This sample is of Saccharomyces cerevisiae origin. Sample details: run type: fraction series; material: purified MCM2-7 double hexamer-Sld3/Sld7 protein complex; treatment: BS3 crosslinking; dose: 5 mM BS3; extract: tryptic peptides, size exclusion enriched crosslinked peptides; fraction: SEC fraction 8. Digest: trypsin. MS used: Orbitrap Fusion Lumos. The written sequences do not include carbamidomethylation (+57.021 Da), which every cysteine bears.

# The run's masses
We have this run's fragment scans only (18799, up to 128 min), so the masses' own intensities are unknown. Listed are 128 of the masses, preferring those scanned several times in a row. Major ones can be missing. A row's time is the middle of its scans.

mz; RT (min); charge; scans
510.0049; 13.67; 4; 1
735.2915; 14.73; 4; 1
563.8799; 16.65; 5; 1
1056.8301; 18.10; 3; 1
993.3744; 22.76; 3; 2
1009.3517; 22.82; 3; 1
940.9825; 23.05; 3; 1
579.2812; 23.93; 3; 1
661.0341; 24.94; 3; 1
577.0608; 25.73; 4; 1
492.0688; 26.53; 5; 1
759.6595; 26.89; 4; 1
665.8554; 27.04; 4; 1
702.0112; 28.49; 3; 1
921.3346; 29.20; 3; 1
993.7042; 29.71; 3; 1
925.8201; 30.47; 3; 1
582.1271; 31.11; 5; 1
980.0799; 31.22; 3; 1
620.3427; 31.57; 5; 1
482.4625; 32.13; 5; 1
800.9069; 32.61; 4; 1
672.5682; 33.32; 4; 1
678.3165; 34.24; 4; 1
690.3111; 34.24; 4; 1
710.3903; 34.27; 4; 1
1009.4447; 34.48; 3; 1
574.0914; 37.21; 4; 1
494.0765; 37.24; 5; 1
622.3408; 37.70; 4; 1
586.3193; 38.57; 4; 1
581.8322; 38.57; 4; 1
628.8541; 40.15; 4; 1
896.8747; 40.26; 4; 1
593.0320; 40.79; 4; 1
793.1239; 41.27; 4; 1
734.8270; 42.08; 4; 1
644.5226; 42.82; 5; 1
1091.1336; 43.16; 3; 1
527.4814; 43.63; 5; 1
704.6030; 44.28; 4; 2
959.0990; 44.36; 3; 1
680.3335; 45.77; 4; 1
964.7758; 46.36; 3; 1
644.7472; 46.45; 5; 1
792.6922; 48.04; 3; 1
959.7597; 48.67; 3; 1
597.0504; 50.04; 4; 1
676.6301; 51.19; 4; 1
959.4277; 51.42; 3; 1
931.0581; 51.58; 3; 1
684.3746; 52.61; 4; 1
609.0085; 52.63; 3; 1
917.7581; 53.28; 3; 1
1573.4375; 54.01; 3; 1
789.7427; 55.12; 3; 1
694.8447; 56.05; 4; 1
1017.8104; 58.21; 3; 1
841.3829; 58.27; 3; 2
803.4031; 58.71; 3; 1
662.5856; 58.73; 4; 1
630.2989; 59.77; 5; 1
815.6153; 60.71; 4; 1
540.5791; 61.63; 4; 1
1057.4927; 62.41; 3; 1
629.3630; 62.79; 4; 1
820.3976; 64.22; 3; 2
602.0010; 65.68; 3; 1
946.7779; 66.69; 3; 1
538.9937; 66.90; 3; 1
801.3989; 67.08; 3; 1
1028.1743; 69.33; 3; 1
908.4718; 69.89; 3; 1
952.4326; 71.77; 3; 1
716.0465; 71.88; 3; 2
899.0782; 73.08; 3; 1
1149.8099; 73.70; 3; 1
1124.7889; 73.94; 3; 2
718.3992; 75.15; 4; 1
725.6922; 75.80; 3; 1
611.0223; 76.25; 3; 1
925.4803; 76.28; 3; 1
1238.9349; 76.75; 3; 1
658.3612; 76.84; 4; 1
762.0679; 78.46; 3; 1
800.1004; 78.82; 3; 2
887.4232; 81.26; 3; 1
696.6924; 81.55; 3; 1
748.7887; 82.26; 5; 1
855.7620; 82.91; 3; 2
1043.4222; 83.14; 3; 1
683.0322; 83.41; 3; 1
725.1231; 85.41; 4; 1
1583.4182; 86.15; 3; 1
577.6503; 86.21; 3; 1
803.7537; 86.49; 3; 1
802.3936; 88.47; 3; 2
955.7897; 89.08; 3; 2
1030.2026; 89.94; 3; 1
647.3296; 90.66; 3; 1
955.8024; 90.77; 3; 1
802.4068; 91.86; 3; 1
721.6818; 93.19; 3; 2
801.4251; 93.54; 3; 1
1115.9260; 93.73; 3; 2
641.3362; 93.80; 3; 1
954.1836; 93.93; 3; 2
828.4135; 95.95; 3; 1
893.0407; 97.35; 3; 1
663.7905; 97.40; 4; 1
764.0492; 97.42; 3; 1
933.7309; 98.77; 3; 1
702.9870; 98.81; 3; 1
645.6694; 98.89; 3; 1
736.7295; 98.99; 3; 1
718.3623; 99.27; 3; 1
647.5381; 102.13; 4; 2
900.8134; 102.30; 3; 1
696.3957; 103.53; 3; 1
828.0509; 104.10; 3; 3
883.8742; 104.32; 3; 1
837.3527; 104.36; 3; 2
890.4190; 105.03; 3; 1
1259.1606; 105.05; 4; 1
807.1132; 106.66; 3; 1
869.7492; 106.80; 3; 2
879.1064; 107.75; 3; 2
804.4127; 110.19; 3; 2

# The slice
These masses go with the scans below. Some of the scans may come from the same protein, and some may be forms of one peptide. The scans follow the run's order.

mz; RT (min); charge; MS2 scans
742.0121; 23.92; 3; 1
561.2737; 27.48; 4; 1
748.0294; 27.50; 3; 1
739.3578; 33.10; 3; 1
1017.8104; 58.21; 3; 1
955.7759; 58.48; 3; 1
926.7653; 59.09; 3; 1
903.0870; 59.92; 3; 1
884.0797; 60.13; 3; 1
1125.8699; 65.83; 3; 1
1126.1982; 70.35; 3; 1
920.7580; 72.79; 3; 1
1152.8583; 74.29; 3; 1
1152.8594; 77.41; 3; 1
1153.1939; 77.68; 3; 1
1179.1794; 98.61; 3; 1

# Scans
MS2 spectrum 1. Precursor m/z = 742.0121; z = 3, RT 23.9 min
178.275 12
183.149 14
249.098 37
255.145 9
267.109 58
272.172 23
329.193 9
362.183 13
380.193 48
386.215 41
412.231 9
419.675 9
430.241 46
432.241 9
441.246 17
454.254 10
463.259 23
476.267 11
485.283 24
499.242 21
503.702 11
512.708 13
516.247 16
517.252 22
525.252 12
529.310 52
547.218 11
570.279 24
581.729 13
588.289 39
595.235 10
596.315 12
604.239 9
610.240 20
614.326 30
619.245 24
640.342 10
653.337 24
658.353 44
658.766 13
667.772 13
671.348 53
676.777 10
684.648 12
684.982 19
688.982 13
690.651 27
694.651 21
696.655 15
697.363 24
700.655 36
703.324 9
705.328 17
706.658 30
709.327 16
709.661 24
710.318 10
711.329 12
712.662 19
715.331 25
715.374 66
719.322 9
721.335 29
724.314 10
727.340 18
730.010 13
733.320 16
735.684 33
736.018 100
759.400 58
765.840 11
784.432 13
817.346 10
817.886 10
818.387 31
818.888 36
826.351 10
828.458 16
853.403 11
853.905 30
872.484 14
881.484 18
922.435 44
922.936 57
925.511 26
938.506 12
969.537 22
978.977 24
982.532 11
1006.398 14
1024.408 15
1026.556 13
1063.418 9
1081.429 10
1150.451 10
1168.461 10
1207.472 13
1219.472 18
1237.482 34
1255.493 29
Leading candidate: EHLHAPEEGSSGPLTEVGTPR and an aluminium ion in place of three protons (+23.958 Da), position not fixed by the fragments, 90%
Source protein: DNA replication licensing factor MCM3 (MCM3, P24279)
Interpreted peaks: 249.098 [b2-H2O] | 255.145 [y2-NH3] | 267.109 [b2] | 272.172 [y2] | 362.183 [b3-H2O] | 380.193 [b3] | 412.231 [y4-H2O] | 419.675 [b7 2+] | 430.241 [y4] | 476.267 [y9-H2O 2+] | 499.242 [b4-H2O] | 503.702 [b9-H2O 2+] | 512.708 [b9 2+] | 517.252 [b4] | 529.310 [y5] | 547.218 [b10-H2O 2+] | 570.279 [b5-H2O] | 588.289 [b5] | 619.245 [b12-H2O 2+] | 640.342 [y6-H2O] | 658.353 [y6] | 667.772 [b13-H2O 2+] | 676.777 [b13 2+] | 724.314 [b14-H2O 2+] | 733.320 [b14 2+] | 759.400 [y7] | 872.484 [y8] | 969.537 [y9] | 1006.398 [b9-H2O] | 1024.408 [b9] | 1026.556 [y10] | 1237.482 [b12-H2O] | 1255.493 [b12]

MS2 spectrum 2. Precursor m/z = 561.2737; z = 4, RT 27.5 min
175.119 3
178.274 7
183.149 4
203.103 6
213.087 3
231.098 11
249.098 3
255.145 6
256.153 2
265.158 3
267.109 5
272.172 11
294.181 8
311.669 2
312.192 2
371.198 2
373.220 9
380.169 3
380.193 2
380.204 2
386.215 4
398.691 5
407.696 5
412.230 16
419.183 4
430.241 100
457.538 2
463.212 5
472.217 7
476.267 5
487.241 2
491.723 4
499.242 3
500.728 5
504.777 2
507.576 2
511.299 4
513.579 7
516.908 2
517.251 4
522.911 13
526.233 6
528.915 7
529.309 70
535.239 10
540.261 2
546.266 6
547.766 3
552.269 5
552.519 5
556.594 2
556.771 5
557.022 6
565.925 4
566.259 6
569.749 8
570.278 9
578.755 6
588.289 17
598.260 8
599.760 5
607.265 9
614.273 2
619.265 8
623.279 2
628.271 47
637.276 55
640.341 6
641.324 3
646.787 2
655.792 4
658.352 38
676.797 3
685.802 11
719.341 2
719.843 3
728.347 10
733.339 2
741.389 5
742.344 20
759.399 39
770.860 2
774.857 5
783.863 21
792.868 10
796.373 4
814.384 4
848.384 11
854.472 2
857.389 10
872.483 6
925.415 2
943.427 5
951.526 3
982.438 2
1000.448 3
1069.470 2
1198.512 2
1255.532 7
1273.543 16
Leading candidate: no confident match

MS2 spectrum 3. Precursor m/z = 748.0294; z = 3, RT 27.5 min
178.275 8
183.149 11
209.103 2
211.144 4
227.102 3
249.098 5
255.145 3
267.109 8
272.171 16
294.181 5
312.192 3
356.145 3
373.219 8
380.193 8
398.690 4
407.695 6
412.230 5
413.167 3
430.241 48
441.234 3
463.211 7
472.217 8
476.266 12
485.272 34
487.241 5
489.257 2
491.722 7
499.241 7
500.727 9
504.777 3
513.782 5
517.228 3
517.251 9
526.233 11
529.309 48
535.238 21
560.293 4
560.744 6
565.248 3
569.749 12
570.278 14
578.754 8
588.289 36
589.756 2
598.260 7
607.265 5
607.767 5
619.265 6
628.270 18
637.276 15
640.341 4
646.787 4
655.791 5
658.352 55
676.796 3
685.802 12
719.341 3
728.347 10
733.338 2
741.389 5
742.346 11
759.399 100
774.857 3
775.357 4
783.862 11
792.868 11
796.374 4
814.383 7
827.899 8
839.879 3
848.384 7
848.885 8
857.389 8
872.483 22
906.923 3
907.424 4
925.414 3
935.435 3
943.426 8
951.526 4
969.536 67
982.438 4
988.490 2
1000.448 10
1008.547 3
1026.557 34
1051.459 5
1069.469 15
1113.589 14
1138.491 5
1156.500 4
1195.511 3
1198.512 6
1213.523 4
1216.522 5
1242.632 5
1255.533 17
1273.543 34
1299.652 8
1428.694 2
Leading candidate: no peptide assigned

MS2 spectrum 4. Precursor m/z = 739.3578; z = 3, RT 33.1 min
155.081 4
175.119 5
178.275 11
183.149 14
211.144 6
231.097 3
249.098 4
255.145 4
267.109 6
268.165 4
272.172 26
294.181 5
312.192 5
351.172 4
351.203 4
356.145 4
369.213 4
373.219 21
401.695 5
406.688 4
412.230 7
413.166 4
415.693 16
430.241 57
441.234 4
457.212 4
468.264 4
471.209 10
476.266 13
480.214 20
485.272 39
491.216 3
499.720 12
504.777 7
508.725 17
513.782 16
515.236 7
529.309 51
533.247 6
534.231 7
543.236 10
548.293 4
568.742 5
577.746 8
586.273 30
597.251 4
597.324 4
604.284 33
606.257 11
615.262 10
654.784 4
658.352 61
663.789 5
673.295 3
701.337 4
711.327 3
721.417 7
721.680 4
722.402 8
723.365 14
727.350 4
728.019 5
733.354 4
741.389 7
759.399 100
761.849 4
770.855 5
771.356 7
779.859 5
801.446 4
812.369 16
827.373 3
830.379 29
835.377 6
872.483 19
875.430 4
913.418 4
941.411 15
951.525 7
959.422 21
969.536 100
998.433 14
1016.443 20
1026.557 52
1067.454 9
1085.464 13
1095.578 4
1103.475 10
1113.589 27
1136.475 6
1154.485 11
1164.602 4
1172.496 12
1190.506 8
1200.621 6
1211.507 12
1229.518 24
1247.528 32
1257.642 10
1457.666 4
Relative to scan 1, the neutral mass is about 7.96 Da lighter. The peaks in common include scan 1's y2, y4, y5, y6, y7, y8, y9 and y10. Moved by the same mass, divided by the ion's charge: that scan's b7 2+ to 415.693, b9 to 1016.443, b9 2+ to 508.725, b12 to 1247.528.
Leading candidate: EHLH(+15.99)APEEGSSGPLTEVGTPR, 75%
Source protein: DNA replication licensing factor MCM3 (MCM3, P24279), if the peptide is right
Interpreted peaks: 155.081 [int GP] | 175.119 [y1] | 183.149 [int PL-CO] | 211.144 [int PL] | 231.097 [int TE] | 249.098 [b2-H2O] | 255.145 [y2-NH3] | 267.109 [b2] | 268.165 [int GPL] | 272.172 [y2] | 294.181 [int PLT-H2O] | 312.192 [int PLT] | 351.172 [b6 2+] | 356.145 [int PEE] | 369.213 [int GPLT] | 373.219 [y3] | 406.688 [b7-H2O 2+] | 412.230 [y4-H2O] | 413.166 [int PEEG] | 415.693 [b7 2+] | 430.241 [y4] | 441.234 [int PLTE] | 471.209 [b8-H2O 2+] | 476.266 [y9-H2O 2+] | 480.214 [b8 2+] | 485.272 [y9 2+] | 499.720 [b9-H2O 2+] | 504.777 [y10-H2O 2+] | 508.725 [b9 2+] | 513.782 [y10 2+] | 515.236 [b4-H2O] | 529.309 [y5] | 533.247 [b4] | 543.236 [b10-H2O 2+] | 548.293 [y11-H2O 2+] | 586.273 [b5-H2O] | 597.324 [int PLTEVG] | 604.284 [b5] | 615.262 [b12-H2O 2+] | 658.352 [y6] | 663.789 [b13-H2O 2+] | 701.337 [b6] | 733.354 [p-H2O 3+] | 741.389 [y7-H2O] | 759.399 [y7] | 770.855 [b15-H2O 2+] | 771.356 [b15-H2O 2+ 13C] | 779.859 [b15 2+] | 812.369 [b7-H2O] | 830.379 [b7] | 835.377 [b16-H2O 2+] | 872.483 [y8] | 913.418 [b18-H2O 2+] | 941.411 [b8-H2O] | 951.525 [y9-H2O] | 959.422 [b8] | 969.536 [y9] | 998.433 [b9-H2O] | 1016.443 [b9] | 1026.557 [y10] | 1085.464 [b10-H2O] | 1095.578 [y11-H2O] | 1103.475 [b10] | 1113.589 [y11] | 1172.496 [b11-H2O] | 1190.506 [b11] | 1200.621 [y12] | 1229.518 [b12-H2O] | 1247.528 [b12] | 1257.642 [y13] | 1457.666 [b14]

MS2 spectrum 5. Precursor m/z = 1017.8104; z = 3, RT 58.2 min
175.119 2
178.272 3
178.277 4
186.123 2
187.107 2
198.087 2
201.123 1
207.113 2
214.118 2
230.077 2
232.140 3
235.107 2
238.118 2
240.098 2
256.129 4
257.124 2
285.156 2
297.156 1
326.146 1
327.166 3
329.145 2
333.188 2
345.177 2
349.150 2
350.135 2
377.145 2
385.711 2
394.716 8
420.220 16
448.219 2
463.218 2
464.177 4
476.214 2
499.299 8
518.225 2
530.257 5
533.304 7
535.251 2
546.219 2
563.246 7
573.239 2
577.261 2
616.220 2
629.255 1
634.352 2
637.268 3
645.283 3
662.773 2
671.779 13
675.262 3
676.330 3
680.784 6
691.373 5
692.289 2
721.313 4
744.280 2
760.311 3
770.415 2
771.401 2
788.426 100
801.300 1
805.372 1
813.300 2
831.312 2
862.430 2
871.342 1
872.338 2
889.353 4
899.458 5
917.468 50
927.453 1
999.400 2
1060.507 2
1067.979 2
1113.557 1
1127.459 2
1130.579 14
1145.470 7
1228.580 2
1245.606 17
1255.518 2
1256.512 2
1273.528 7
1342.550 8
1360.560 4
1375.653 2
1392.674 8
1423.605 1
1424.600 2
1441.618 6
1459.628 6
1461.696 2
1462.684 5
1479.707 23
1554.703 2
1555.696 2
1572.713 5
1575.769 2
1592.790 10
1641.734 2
Leading candidate: VSSAGQDDEQQQSVISFDNVEPGTISTGR, 99%
Source protein: DNA replication licensing factor MCM3 (MCM3, P24279)
Interpreted peaks: 175.119 [y1] | 186.123 [int NV-CO] | 187.107 [b2] | 201.123 [int IS] | 207.113 [int SF-CO] | 214.118 [int NV] | 230.077 [int DN] | 232.140 [y2] | 235.107 [int SF] | 256.129 [b3-H2O] | 257.124 [int QQ] | 327.166 [b4-H2O] | 329.145 [int DNV] | 333.188 [y3] | 345.177 [b4] | 350.135 [int SFD] | 377.145 [int FDN] | 385.711 [y8-H2O 2+] | 394.716 [y8 2+] | 420.220 [y4] | 463.218 [int ISFD] | 464.177 [int SFDN] | 476.214 [int FDNV] | 530.257 [b6] | 533.304 [y5] | 634.352 [y6] | 645.283 [b7] | 691.373 [y7] | 760.311 [b8] | 770.415 [y8-H2O] | 771.401 [y8-NH3] | 788.426 [y8] | 871.342 [b9-H2O] | 889.353 [b9] | 899.458 [y9-H2O] | 917.468 [y9] | 999.400 [b10-H2O] | 1113.557 [y11-NH3] | 1127.459 [b11-H2O] | 1130.579 [y11] | 1145.470 [b11] | 1228.580 [y12-NH3] | 1245.606 [y12] | 1255.518 [b12-H2O] | 1256.512 [b12-NH3] | 1273.528 [b12] | 1342.550 [b13-H2O] | 1360.560 [b13] | 1375.653 [y13-NH3] | 1392.674 [y13] | 1441.618 [b14-H2O] | 1459.628 [b14] | 1461.696 [y14-H2O] | 1462.684 [y14-NH3] | 1479.707 [y14] | 1554.703 [b15-H2O] | 1555.696 [b15-NH3] | 1572.713 [b15] | 1575.769 [y15-NH3] | 1592.790 [y15] | 1641.734 [b16-H2O]

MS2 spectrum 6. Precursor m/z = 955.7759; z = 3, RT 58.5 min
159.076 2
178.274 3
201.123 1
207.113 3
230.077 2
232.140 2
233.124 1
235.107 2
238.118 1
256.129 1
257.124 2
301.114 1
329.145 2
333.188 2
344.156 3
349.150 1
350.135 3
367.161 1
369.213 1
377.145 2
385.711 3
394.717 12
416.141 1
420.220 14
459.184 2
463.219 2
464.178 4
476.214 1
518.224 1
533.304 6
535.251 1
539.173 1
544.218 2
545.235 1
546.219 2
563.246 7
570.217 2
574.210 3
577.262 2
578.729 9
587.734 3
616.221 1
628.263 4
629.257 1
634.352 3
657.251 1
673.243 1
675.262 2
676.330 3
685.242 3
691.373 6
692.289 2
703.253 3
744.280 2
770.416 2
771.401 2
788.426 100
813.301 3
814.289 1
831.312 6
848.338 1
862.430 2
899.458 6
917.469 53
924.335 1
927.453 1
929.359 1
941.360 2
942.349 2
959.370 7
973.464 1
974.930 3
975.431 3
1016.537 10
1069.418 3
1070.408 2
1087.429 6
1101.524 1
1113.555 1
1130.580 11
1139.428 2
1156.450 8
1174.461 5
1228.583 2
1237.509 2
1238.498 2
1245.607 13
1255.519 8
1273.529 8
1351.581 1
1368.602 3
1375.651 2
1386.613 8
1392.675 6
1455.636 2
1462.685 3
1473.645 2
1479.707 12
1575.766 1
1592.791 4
Compared with scan 5, the neutral mass is about 186.10 Da lighter. The peaks in common include that scan's y8, y8 2+, y9, y11, y12, y13, y14 and y15. Shifted by that mass: scan 5's b4 to 159.076 (b2 here), b6 to 344.156 (b4 here), b7 to 459.184 (b5 here), b8 to 574.210 (b6 here), b9 to 703.253 (b7 here).
Leading candidate: SAGQDDEQQQSVISFDNVEPGTISTGR, 99%
Source protein: DNA replication licensing factor MCM3 (MCM3, P24279)
Interpreted peaks: 159.076 [b2] | 201.123 [int IS] | 207.113 [int SF-CO] | 230.077 [int DN] | 232.140 [y2] | 235.107 [int SF] | 238.118 [int PGT-H2O] | 256.129 [int PGT] | 257.124 [int QQ] | 301.114 [int GQD] | 329.145 [int DNV] | 333.188 [y3] | 344.156 [b4] | 350.135 [int SFD] | 369.213 [int PGTI] | 377.145 [int FDN] | 385.711 [y8-H2O 2+] | 394.717 [y8 2+] | 416.141 [int GQDD] | 420.220 [y4] | 459.184 [b5] | 463.219 [int ISFD] | 464.178 [int SFDN] | 476.214 [int FDNV] | 533.304 [y5] | 546.219 [a6] | 574.210 [b6] | 634.352 [y6] | 675.262 [a7] | 685.242 [b7-H2O] | 691.373 [y7] | 703.253 [b7] | 770.416 [y8-H2O] | 771.401 [y8-NH3] | 788.426 [y8] | 813.301 [b8-H2O] | 814.289 [b8-NH3] | 831.312 [b8] | 899.458 [y9-H2O] | 917.469 [y9] | 941.360 [b9-H2O] | 942.349 [b9-NH3] | 959.370 [b9] | 1016.537 [y10] | 1069.418 [b10-H2O] | 1070.408 [b10-NH3] | 1087.429 [b10] | 1113.555 [y11-NH3] | 1130.580 [y11] | 1156.450 [b11-H2O] | 1174.461 [b11] | 1228.583 [y12-NH3] | 1245.607 [y12] | 1255.519 [b12-H2O] | 1273.529 [b12] | 1368.602 [b13-H2O] | 1375.651 [y13-NH3] | 1386.613 [b13] | 1392.675 [y13] | 1455.636 [b14-H2O] | 1462.685 [y14-NH3] | 1473.645 [b14] | 1479.707 [y14] | 1575.766 [y15-NH3] | 1592.791 [y15]

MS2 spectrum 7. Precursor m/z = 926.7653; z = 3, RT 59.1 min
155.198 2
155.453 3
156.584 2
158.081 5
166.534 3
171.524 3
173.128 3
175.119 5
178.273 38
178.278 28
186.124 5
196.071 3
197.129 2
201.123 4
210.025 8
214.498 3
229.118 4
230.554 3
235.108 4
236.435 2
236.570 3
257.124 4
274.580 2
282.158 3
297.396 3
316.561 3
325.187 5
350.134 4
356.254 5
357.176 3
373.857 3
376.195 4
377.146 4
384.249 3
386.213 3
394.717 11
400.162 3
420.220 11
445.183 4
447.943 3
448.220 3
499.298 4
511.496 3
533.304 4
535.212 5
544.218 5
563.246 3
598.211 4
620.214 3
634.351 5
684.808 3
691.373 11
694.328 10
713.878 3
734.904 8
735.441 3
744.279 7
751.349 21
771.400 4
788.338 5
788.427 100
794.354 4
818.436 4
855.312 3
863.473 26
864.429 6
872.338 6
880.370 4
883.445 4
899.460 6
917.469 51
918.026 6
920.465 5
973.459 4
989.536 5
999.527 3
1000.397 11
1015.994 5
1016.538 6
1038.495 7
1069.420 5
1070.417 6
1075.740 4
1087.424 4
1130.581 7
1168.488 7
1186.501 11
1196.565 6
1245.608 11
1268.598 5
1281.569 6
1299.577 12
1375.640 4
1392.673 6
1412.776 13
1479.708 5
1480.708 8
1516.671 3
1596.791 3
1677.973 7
Against scan 6, the neutral mass is about 87.03 Da lighter. Recurring here: that scan's y8, y8 2+, y9, y10, y11, y12, y13 and y14. Shifted by that mass: that scan's b4 to 257.124 (b3 here), b8 to 744.279 (b7 here), b9 to 872.338 (b8 here), b10 to 1000.397 (b9 here), b11 to 1087.424 (b10 here).
Leading candidate: AGQDDEQQQSVISFDNVEPGTISTGR, 99%
Source protein: DNA replication licensing factor MCM3 (MCM3, P24279)
Interpreted peaks: 173.128 [int IS-CO] | 175.119 [y1] | 201.123 [int IS] | 229.118 [int VE] | 235.108 [int SF] | 257.124 [b3] | 350.134 [int SFD] | 377.146 [int FDN] | 394.717 [y8 2+] | 420.220 [y4] | 533.304 [y5] | 598.211 [b6-H2O] | 634.351 [y6] | 691.373 [y7] | 744.279 [b7] | 771.400 [y8-NH3] | 788.427 [y8] | 855.312 [b8-NH3] | 872.338 [b8] | 899.460 [y9-H2O] | 917.469 [y9] | 1000.397 [b9] | 1016.538 [y10] | 1069.420 [b10-H2O] | 1070.417 [b10-H2O 13C] | 1087.424 [b10] | 1130.581 [y11] | 1168.488 [b11-H2O] | 1186.501 [b11] | 1245.608 [y12] | 1281.569 [b12-H2O] | 1299.577 [b12] | 1375.640 [y13-NH3] | 1392.673 [y13] | 1479.708 [y14] | 1480.708 [y14 13C]

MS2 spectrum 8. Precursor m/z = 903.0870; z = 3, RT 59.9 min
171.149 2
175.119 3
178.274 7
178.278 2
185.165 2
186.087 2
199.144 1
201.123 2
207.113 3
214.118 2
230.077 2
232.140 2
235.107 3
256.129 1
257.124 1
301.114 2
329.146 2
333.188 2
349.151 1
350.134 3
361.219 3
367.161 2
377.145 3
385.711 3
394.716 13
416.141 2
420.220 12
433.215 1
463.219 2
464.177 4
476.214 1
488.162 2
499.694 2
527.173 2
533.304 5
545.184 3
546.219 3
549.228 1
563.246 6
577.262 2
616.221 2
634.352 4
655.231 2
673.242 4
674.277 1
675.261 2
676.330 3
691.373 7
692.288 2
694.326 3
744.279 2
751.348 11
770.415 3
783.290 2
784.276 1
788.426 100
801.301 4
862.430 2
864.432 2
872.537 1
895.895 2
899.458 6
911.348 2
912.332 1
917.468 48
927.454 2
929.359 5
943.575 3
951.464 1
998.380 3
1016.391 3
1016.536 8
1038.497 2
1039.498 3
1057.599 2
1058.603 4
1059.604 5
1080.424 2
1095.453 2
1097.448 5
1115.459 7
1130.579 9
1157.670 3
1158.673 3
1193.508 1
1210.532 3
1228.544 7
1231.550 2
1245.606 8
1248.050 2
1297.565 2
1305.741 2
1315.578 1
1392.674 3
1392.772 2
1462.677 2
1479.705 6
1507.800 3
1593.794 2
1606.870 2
Compared with scan 7, this peptide measures about 71.03 Da lighter. Shared peaks include that scan's y8, y8 2+, y9, y10, y11, y12, y13 and y14. Shifted by that mass: scan 7's b3 to 186.087 (b2 here), b7 to 673.242 (b6 here), b8 to 801.301 (b7 here), b9 to 929.359 (b8 here), b10 to 1016.391 (b9 here).
Leading candidate: GQDDEQQQSVISFDNVEPGTISTGR, 99%
Source protein: DNA replication licensing factor MCM3 (MCM3, P24279)
Interpreted peaks: 175.119 [y1] | 186.087 [b2] | 201.123 [int IS] | 207.113 [int SF-CO] | 214.118 [int NV] | 230.077 [int DN] | 232.140 [y2] | 235.107 [int SF] | 256.129 [int PGT] | 257.124 [int QQ] | 301.114 [b3] | 329.146 [int DNV] | 333.188 [y3] | 350.134 [int SFD] | 377.145 [int FDN] | 385.711 [y8-H2O 2+] | 394.716 [y8 2+] | 416.141 [b4] | 420.220 [y4] | 463.219 [int ISFD] | 464.177 [int SFDN] | 476.214 [int FDNV] | 488.162 [int QDDE] | 527.173 [b5-H2O] | 533.304 [y5] | 545.184 [b5] | 634.352 [y6] | 655.231 [b6-H2O] | 673.242 [b6] | 691.373 [y7] | 770.415 [y8-H2O] | 783.290 [b7-H2O] | 784.276 [b7-NH3] | 788.426 [y8] | 801.301 [b7] | 899.458 [y9-H2O] | 911.348 [b8-H2O] | 912.332 [b8-NH3] | 917.468 [y9] | 929.359 [b8] | 998.380 [b9-H2O] | 1016.391 [b9] | 1016.536 [y10] | 1097.448 [b10-H2O] | 1115.459 [b10] | 1130.579 [y11] | 1210.532 [b11-H2O] | 1228.544 [b11] | 1245.606 [y12] | 1297.565 [b12-H2O] | 1315.578 [b12] | 1392.674 [y13] | 1462.677 [y14-NH3] | 1479.705 [y14]

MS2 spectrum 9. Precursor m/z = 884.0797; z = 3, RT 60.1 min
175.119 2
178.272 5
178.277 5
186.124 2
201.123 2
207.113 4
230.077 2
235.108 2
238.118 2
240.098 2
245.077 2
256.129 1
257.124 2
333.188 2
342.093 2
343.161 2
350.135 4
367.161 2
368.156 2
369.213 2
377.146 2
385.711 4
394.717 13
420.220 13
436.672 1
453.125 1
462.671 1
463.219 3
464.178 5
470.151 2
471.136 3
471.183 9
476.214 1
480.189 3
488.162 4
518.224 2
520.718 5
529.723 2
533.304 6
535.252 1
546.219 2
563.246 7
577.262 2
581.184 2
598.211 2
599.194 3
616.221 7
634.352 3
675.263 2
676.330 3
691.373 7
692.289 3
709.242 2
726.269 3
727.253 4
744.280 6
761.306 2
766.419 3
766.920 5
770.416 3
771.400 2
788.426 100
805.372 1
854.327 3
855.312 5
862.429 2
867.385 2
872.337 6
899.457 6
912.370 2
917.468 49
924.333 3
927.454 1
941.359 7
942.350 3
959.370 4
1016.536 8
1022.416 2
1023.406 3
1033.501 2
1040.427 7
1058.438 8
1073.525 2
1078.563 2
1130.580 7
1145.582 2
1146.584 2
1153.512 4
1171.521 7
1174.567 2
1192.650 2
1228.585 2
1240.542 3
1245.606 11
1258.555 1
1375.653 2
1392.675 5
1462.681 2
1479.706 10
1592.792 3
Relative to scan 8, the neutral mass is about 57.02 Da lighter. Shared peaks include scan 8's y8, y8 2+, y9, y10, y11, y12, y13 and y14. Moved by the same mass: that scan's b5 to 488.162 (b4 here), b6 to 616.221 (b5 here), b7 to 744.280 (b6 here), b8 to 872.337 (b7 here), b9 to 959.370 (b8 here).
Leading candidate: QDDEQQQSVISFDNVEPGTISTGR, 99%
Source protein: DNA replication licensing factor MCM3 (MCM3, P24279)
Interpreted peaks: 175.119 [y1] | 201.123 [int IS] | 207.113 [int SF-CO] | 230.077 [int DN] | 235.108 [int SF] | 238.118 [int PGT-H2O] | 245.077 [int DE] | 256.129 [int PGT] | 257.124 [int QQ] | 333.188 [y3] | 342.093 [b3-NH3] | 343.161 [int NVE] | 350.135 [int SFD] | 369.213 [int PGTI] | 377.146 [int FDN] | 385.711 [y8-H2O 2+] | 394.717 [y8 2+] | 420.220 [y4] | 463.219 [int ISFD] | 464.178 [int SFDN] | 470.151 [b4-H2O] | 471.136 [b4-NH3] | 476.214 [int FDNV] | 488.162 [b4] | 533.304 [y5] | 598.211 [b5-H2O] | 599.194 [b5-NH3] | 616.221 [b5] | 634.352 [y6] | 691.373 [y7] | 726.269 [b6-H2O] | 727.253 [b6-NH3] | 744.280 [b6] | 770.416 [y8-H2O] | 771.400 [y8-NH3] | 788.426 [y8] | 854.327 [b7-H2O] | 855.312 [b7-NH3] | 872.337 [b7] | 899.457 [y9-H2O] | 917.468 [y9] | 941.359 [b8-H2O] | 942.350 [b8-NH3] | 959.370 [b8] | 1016.536 [y10] | 1040.427 [b9-H2O] | 1058.438 [b9] | 1073.525 [y20-NH3 2+] | 1130.580 [y11] | 1153.512 [b10-H2O] | 1171.521 [b10] | 1228.585 [y12-NH3] | 1240.542 [b11-H2O] | 1245.606 [y12] | 1258.555 [b11] | 1375.653 [y13-NH3] | 1392.675 [y13] | 1462.681 [y14-NH3] | 1479.706 [y14] | 1592.792 [y15]

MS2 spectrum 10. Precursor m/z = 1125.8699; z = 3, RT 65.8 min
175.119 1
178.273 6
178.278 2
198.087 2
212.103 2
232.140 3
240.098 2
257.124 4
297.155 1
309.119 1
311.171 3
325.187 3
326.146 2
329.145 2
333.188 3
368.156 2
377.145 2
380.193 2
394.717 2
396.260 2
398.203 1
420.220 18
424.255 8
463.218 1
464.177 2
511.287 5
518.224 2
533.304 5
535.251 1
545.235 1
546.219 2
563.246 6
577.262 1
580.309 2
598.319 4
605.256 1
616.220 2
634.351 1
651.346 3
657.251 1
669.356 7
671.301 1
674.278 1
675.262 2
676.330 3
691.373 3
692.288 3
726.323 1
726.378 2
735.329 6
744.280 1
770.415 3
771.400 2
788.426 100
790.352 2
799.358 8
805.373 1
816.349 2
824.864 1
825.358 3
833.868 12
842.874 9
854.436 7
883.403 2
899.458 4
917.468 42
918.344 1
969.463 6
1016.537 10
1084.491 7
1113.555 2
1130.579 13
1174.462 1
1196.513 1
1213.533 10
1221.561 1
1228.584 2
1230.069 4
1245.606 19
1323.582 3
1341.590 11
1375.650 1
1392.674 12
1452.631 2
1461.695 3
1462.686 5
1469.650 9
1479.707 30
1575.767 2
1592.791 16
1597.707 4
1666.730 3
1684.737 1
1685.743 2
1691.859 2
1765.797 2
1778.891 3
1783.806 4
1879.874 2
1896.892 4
Against scan 5, the neutral mass is about 324.18 Da heavier. Recurring here: that scan's y8, y8 2+, y9, y11, y12, y13, y14 and y15. Shifted by that mass: that scan's b2 to 511.287 (b5 here), b4 to 669.356 (b7 here), b6 to 854.436 (b9 here), b7 to 969.463 (b10 here), b8 to 1084.491 (b11 here).
Leading candidate: LPNVSSAGQDDEQQQSVISFDNVEPGTISTGR, 95%
Source protein: DNA replication licensing factor MCM3 (MCM3, P24279)
Interpreted peaks: 175.119 [y1] | 212.103 [int PN] | 232.140 [y2] | 257.124 [int QQ] | 311.171 [int PNV] | 325.187 [b3] | 329.145 [int DNV] | 333.188 [y3] | 377.145 [int FDN] | 394.717 [y8 2+] | 396.260 [a4] | 398.203 [int PNVS] | 420.220 [y4] | 424.255 [b4] | 463.218 [int ISFD] | 464.177 [int SFDN] | 511.287 [b5] | 533.304 [y5] | 580.309 [b6-H2O] | 598.319 [b6] | 634.351 [y6] | 651.346 [b7-H2O] | 669.356 [b7] | 691.373 [y7] | 726.378 [b8] | 770.415 [y8-H2O] | 771.400 [y8-NH3] | 788.426 [y8] | 854.436 [b9] | 899.458 [y9-H2O] | 917.468 [y9] | 969.463 [b10] | 1016.537 [y10] | 1084.491 [b11] | 1113.555 [y11-NH3] | 1130.579 [y11] | 1196.513 [b12-NH3] | 1213.533 [b12] | 1228.584 [y12-NH3] | 1245.606 [y12] | 1323.582 [b13-H2O] | 1341.590 [b13] | 1375.650 [y13-NH3] | 1392.674 [y13] | 1452.631 [b14-NH3] | 1461.695 [y14-H2O] | 1462.686 [y14-NH3] | 1469.650 [b14] | 1479.707 [y14] | 1575.767 [y15-NH3] | 1592.791 [y15] | 1597.707 [b15] | 1666.730 [b16-H2O] | 1684.737 [b16] | 1685.743 [b16 13C] | 1691.859 [y16] | 1765.797 [b17-H2O] | 1778.891 [y17] | 1783.806 [b17] | 1879.874 [b18-NH3] | 1896.892 [b18]

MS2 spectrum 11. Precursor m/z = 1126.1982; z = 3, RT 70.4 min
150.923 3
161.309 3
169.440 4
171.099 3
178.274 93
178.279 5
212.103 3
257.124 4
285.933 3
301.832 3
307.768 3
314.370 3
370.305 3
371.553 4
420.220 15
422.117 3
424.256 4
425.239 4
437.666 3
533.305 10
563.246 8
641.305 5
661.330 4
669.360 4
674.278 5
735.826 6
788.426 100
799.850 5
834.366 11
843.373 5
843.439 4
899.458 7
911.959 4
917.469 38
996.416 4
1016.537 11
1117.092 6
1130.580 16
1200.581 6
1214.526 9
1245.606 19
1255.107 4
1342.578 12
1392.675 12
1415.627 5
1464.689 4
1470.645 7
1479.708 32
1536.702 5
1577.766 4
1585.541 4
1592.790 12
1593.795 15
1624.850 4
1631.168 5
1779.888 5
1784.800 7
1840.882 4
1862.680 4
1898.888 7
Relative to scan 10, the neutral mass is about 0.98 Da heavier. Shared peaks include that scan's y8, y9, y10, y11, y12, y13, y14 and y15. Moved by the same mass: scan 10's b12 to 1214.526, b13 to 1342.578, b14 to 1470.645, b17 to 1784.800.
Leading candidate: LPNVSSAGQ(+0.98)DDEQQQSVISFDNVEPGTISTGR, 65% / LPN(+0.98)VSSAGQDDEQQQSVISFDNVEPGTISTGR, 10% / LPNVSSAGQDDEQ(+0.98)QQSVISFDNVEPGTISTGR, 10%
Source protein: DNA replication licensing factor MCM3 (MCM3, P24279)
Interpreted peaks for the first candidate: 212.103 [int PN] | 257.124 [int QQ] | 420.220 [y4] | 424.256 [b4] | 533.305 [y5] | 669.360 [b7] | 788.426 [y8] | 899.458 [y9-H2O] | 917.469 [y9] | 1016.537 [y10] | 1130.580 [y11] | 1214.526 [b12] | 1245.606 [y12] | 1342.578 [b13] | 1392.675 [y13] | 1470.645 [b14] | 1479.708 [y14] | 1592.790 [y15] | 1593.795 [y15 13C] | 1784.800 [b17]

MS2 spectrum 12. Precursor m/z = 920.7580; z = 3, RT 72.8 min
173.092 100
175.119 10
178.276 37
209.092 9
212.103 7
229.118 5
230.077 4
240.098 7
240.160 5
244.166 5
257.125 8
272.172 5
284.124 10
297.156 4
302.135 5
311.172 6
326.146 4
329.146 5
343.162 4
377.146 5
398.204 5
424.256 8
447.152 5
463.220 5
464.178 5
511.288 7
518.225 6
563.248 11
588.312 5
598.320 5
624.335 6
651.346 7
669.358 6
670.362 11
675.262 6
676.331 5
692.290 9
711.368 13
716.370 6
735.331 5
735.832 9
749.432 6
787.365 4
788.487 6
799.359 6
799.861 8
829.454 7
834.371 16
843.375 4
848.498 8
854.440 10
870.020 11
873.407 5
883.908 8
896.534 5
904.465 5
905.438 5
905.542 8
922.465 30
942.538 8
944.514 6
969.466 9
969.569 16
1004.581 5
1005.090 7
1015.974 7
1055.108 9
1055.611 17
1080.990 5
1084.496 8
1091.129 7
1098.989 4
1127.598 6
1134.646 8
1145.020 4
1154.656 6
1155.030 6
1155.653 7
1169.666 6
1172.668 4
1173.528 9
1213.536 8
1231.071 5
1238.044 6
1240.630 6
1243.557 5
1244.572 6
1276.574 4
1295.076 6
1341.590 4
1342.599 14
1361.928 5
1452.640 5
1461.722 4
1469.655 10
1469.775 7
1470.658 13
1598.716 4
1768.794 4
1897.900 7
Against scan 10, this peptide measures about 615.34 Da lighter. Recurring here: that scan's b6, b7, b9, b10, b11, b12, b13 and b14. Moved by the same mass: that scan's y8 to 173.092 (y2 here), y9 to 302.135 (y3 here).
Leading candidate: LPNVSSAGQDDEQQQSVISFDNVEPG, 90%
Source protein: DNA replication licensing factor MCM3 (MCM3, P24279)
Interpreted peaks: 173.092 [y2] | 257.125 [int AGQ] | 284.124 [y3-H2O] | 302.135 [y3] | 311.172 [int PNV] | 329.146 [int DNV] | 343.162 [int NVE] | 377.146 [int FDN] | 398.204 [int PNVS] | 424.256 [b4] | 463.220 [int ISFD] | 464.178 [int SFDN] | 511.288 [b5] | 598.320 [b6] | 651.346 [b7-H2O] | 669.358 [b7] | 854.440 [b9] | 969.466 [b10] | 1084.496 [b11] | 1213.536 [b12] | 1341.590 [b13] | 1452.640 [b14-NH3] | 1469.655 [b14] | 1470.658 [b14 13C]

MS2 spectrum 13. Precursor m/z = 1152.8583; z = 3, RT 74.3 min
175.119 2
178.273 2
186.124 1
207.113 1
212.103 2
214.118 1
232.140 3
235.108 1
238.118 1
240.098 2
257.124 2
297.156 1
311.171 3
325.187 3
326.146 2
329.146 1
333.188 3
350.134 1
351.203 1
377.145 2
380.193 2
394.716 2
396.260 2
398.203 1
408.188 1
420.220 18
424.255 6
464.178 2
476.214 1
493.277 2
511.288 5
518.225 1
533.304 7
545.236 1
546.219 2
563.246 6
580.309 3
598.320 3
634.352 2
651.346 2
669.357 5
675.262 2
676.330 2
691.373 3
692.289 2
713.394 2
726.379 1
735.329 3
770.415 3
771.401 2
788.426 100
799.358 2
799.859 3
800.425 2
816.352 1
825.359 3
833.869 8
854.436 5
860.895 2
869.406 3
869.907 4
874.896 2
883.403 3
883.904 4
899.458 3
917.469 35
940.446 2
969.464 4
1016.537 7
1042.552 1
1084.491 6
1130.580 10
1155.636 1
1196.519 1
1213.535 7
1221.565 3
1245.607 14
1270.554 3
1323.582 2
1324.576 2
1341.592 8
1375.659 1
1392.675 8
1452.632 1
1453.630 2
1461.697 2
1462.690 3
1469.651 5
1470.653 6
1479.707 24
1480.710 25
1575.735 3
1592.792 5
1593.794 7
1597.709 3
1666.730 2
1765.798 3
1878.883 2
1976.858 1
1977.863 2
Leading candidate: LPNVSSAGQDDEQQQS(+79.97)VISFDNVEPGTISTGR as its M+1 isotope, 98%
Source protein: DNA replication licensing factor MCM3 (MCM3, P24279)
Interpreted peaks: 175.119 [y1] | 186.124 [int NV-CO] | 207.113 [int SF-CO] | 212.103 [int PN] | 214.118 [int NV] | 232.140 [y2] | 235.108 [int SF] | 257.124 [int QQ] | 311.171 [int PNV] | 325.187 [b3] | 329.146 [int DNV] | 333.188 [y3] | 350.134 [int SFD] | 377.145 [int FDN] | 394.716 [y8 2+] | 396.260 [a4] | 398.203 [int PNVS] | 420.220 [y4] | 424.255 [b4] | 464.178 [int SFDN] | 476.214 [int FDNV] | 493.277 [b5-H2O] | 511.288 [b5] | 533.304 [y5] | 580.309 [b6-H2O] | 598.320 [b6] | 634.352 [y6] | 651.346 [b7-H2O] | 669.357 [b7] | 691.373 [y7] | 726.379 [b8] | 770.415 [y8-H2O] | 771.401 [y8-NH3] | 788.426 [y8] | 854.436 [b9] | 899.458 [y9-H2O] | 917.469 [y9] | 969.464 [b10] | 1016.537 [y10] | 1084.491 [b11] | 1130.580 [y11] | 1213.535 [b12] | 1245.607 [y12] | 1323.582 [b13-H2O] | 1324.576 [b13-NH3] | 1341.592 [b13] | 1375.659 [y13-NH3] | 1392.675 [y13] | 1452.632 [b14-NH3] | 1453.630 [b14-NH3 13C] | 1461.697 [y14-H2O] | 1462.690 [y14-NH3] | 1469.651 [b14] | 1470.653 [b14 13C] | 1479.707 [y14] | 1480.710 [y14 13C] | 1592.792 [y15] | 1593.794 [y15 13C] | 1597.709 [b15] | 1666.730 [b16-H3PO4] | 1765.798 [b17-H3PO4] | 1878.883 [b18-H3PO4] | 1976.858 [b18] | 1977.863 [b18 13C]

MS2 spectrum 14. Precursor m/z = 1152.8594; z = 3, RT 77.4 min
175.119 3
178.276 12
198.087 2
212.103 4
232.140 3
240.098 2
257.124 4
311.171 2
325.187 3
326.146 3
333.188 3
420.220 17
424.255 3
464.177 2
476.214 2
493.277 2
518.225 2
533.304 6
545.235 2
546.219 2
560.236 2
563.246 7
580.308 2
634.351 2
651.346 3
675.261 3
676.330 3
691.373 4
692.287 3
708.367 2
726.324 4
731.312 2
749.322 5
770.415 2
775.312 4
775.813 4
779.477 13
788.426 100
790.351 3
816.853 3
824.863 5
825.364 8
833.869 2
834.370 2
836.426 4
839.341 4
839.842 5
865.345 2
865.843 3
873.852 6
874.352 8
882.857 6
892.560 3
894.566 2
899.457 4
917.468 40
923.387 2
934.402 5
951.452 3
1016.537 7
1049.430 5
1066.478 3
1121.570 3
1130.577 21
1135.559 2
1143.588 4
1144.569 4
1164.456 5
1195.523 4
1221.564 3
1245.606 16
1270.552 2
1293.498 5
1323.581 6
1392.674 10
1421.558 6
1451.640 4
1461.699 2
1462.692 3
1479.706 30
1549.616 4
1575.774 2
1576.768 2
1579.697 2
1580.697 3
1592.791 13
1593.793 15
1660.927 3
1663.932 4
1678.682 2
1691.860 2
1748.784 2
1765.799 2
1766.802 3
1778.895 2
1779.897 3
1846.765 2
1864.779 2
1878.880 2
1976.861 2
Leading candidate: LPNVS(+79.97)SAGQDDEQQQSVISFDNVEPGTISTGR as its M+1 isotope, 80% / LPNVSS(+79.97)AGQDDEQQQSVISFDNVEPGTISTGR as its M+1 isotope, 15%
Source protein: DNA replication licensing factor MCM3 (MCM3, P24279)
Interpreted peaks for the first candidate: 175.119 [y1] | 212.103 [int PN] | 232.140 [y2] | 257.124 [int QQ] | 311.171 [int PNV] | 325.187 [b3] | 333.188 [y3] | 420.220 [y4] | 424.255 [b4] | 464.177 [int SFDN] | 476.214 [int FDNV] | 493.277 [b5-H3PO4] | 533.304 [y5] | 580.308 [b6-H3PO4] | 634.351 [y6] | 651.346 [b7-H3PO4] | 691.373 [y7] | 708.367 [b8-H3PO4] | 731.312 [b7-H2O] | 749.322 [b7] | 770.415 [y8-H2O] | 788.426 [y8] | 836.426 [b9-H3PO4] | 899.457 [y9-H2O] | 917.468 [y9] | 934.402 [b9] | 951.452 [b10-H3PO4] | 1016.537 [y10] | 1049.430 [b10] | 1066.478 [b11-H3PO4] | 1130.577 [y11] | 1164.456 [b11] | 1195.523 [b12-H3PO4] | 1245.606 [y12] | 1293.498 [b12] | 1323.581 [b13-H3PO4] | 1392.674 [y13] | 1421.558 [b13] | 1451.640 [b14-H3PO4] | 1461.699 [y14-H2O] | 1462.692 [y14-NH3] | 1479.706 [y14] | 1549.616 [b14] | 1575.774 [y15-NH3] | 1576.768 [y15-NH3 13C] | 1579.697 [b15-H3PO4] | 1580.697 [b15-H3PO4 13C] | 1592.791 [y15] | 1593.793 [y15 13C] | 1691.860 [y16] | 1765.799 [b17-H3PO4] | 1766.802 [b17-H3PO4 13C] | 1778.895 [y17] | 1779.897 [y17 13C] | 1878.880 [b18-H3PO4] | 1976.861 [b18]

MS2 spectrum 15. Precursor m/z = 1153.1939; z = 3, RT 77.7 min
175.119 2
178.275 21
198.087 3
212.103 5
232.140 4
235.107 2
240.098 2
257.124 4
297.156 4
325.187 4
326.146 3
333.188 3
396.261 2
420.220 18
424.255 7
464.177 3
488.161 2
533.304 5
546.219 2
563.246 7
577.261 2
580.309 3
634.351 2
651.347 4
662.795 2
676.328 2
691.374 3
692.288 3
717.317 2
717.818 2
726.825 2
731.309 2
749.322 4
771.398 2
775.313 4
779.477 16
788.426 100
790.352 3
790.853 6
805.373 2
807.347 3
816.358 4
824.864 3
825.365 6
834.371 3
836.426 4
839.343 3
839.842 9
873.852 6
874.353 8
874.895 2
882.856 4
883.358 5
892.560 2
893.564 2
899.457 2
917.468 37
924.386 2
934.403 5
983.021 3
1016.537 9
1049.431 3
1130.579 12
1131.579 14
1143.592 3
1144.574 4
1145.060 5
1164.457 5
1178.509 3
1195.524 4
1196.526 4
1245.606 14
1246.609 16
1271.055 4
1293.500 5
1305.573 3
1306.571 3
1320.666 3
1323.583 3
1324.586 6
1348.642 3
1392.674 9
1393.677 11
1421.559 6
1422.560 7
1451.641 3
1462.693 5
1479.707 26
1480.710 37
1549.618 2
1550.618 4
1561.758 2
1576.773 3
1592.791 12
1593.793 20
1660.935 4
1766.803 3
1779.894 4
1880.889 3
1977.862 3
Leading candidate: LPNVS(+79.97)SAGQDDEQQQSVISFDNVEPGTISTGR as its M+2 isotope, 75% / LPNVSS(+79.97)AGQDDEQQQSVISFDNVEPGTISTGR as its M+2 isotope, 25%
Source protein: DNA replication licensing factor MCM3 (MCM3, P24279)
Interpreted peaks for the first candidate: 175.119 [y1] | 212.103 [int PN] | 232.140 [y2] | 235.107 [int SF] | 257.124 [int QQ] | 325.187 [b3] | 333.188 [y3] | 396.261 [a4] | 420.220 [y4] | 424.255 [b4] | 464.177 [int SFDN] | 488.161 [int QDDE] | 533.304 [y5] | 580.309 [b6-H3PO4] | 634.351 [y6] | 651.347 [b7-H3PO4] | 691.374 [y7] | 731.309 [b7-H2O] | 749.322 [b7] | 771.398 [y8-NH3] | 788.426 [y8] | 836.426 [b9-H3PO4] | 899.457 [y9-H2O] | 917.468 [y9] | 934.403 [b9] | 1016.537 [y10] | 1049.431 [b10] | 1130.579 [y11] | 1131.579 [y11 13C] | 1164.457 [b11] | 1195.524 [b12-H3PO4] | 1196.526 [b12-H3PO4 13C] | 1245.606 [y12] | 1246.609 [y12 13C] | 1293.500 [b12] | 1323.583 [b13-H3PO4] | 1324.586 [b13-H3PO4 13C] | 1392.674 [y13] | 1393.677 [y13 13C] | 1421.559 [b13] | 1422.560 [b13 13C] | 1451.641 [b14-H3PO4] | 1462.693 [y14-NH3] | 1479.707 [y14] | 1480.710 [y14 13C] | 1549.618 [b14] | 1550.618 [b14 13C] | 1592.791 [y15] | 1593.793 [y15 13C]

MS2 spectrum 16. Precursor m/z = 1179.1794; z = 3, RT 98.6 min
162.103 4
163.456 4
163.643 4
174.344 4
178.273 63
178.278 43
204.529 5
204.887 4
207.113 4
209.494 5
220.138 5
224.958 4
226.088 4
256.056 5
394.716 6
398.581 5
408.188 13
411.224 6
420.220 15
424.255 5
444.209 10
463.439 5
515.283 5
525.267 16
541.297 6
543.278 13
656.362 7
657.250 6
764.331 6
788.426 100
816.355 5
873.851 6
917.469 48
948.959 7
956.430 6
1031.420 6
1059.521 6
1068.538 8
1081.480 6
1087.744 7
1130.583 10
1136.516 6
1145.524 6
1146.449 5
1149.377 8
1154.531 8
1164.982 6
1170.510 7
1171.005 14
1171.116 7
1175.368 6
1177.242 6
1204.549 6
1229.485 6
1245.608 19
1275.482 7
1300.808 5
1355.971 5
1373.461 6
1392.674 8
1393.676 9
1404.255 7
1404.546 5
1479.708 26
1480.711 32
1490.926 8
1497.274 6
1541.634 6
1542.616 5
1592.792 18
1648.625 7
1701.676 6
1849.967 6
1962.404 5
Relative to scan 10, the neutral mass is about 159.93 Da heavier. The peaks in common include that scan's y8, y8 2+, y9, y11, y12, y13, y14 and y15. Shifted by that mass: scan 10's b12 to 1373.461.
Leading candidate: LPNVS(+79.97)S(+79.97)AGQDDEQQQSVISFDNVEPGTISTGR, 85%
Source protein: DNA replication licensing factor MCM3 (MCM3, P24279)
Interpreted peaks: 394.716 [y8 2+] | 420.220 [y4] | 424.255 [b4] | 788.426 [y8] | 917.469 [y9] | 1031.420 [b10-H3PO4] | 1130.583 [y11] | 1146.449 [b11-H3PO4] | 1245.608 [y12] | 1275.482 [b12-H3PO4] | 1373.461 [b12] | 1392.674 [y13] | 1393.676 [y13 13C] | 1479.708 [y14] | 1480.711 [y14 13C] | 1592.792 [y15]

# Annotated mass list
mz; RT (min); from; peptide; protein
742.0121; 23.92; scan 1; EHLHAPEEGSSGPLTEVGTPR + an aluminium ion in place of three protons (+23.958 Da) (site open); MCM3
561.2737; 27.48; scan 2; unassigned; -
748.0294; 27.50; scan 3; unassigned; -
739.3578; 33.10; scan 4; EHLH(+15.99)APEEGSSGPLTEVGTPR (uncertain); MCM3, if the peptide is right
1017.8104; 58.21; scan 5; VSSAGQDDEQQQSVISFDNVEPGTISTGR; MCM3
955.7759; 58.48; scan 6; SAGQDDEQQQSVISFDNVEPGTISTGR; MCM3
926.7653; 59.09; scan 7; AGQDDEQQQSVISFDNVEPGTISTGR; MCM3
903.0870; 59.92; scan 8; GQDDEQQQSVISFDNVEPGTISTGR; MCM3
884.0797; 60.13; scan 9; QDDEQQQSVISFDNVEPGTISTGR; MCM3
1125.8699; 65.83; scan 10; LPNVSSAGQDDEQQQSVISFDNVEPGTISTGR; MCM3
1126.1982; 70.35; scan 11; LPNVSSAGQ(+0.98)DDEQQQSVISFDNVEPGTISTGR (site uncertain); MCM3
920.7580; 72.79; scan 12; LPNVSSAGQDDEQQQSVISFDNVEPG; MCM3
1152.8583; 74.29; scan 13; LPNVSSAGQDDEQQQS(+79.97)VISFDNVEPGTISTGR as its M+1 isotope; MCM3
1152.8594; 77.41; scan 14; LPNVS(+79.97)SAGQDDEQQQSVISFDNVEPGTISTGR as its M+1 isotope (site uncertain); MCM3
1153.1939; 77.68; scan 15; LPNVS(+79.97)SAGQDDEQQQSVISFDNVEPGTISTGR as its M+2 isotope (site uncertain); MCM3
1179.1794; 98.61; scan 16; LPNVS(+79.97)S(+79.97)AGQDDEQQQSVISFDNVEPGTISTGR; MCM3

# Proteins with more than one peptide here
- Scans 1, 5, 6, 7, 8, 9, 10, 11, 12, 13, 14, 15 and 16: 8 peptides of DNA replication licensing factor MCM3 (MCM3, P24279). These scans cover residues 850-902 of its 971 residues. Scan 4 may belong here too.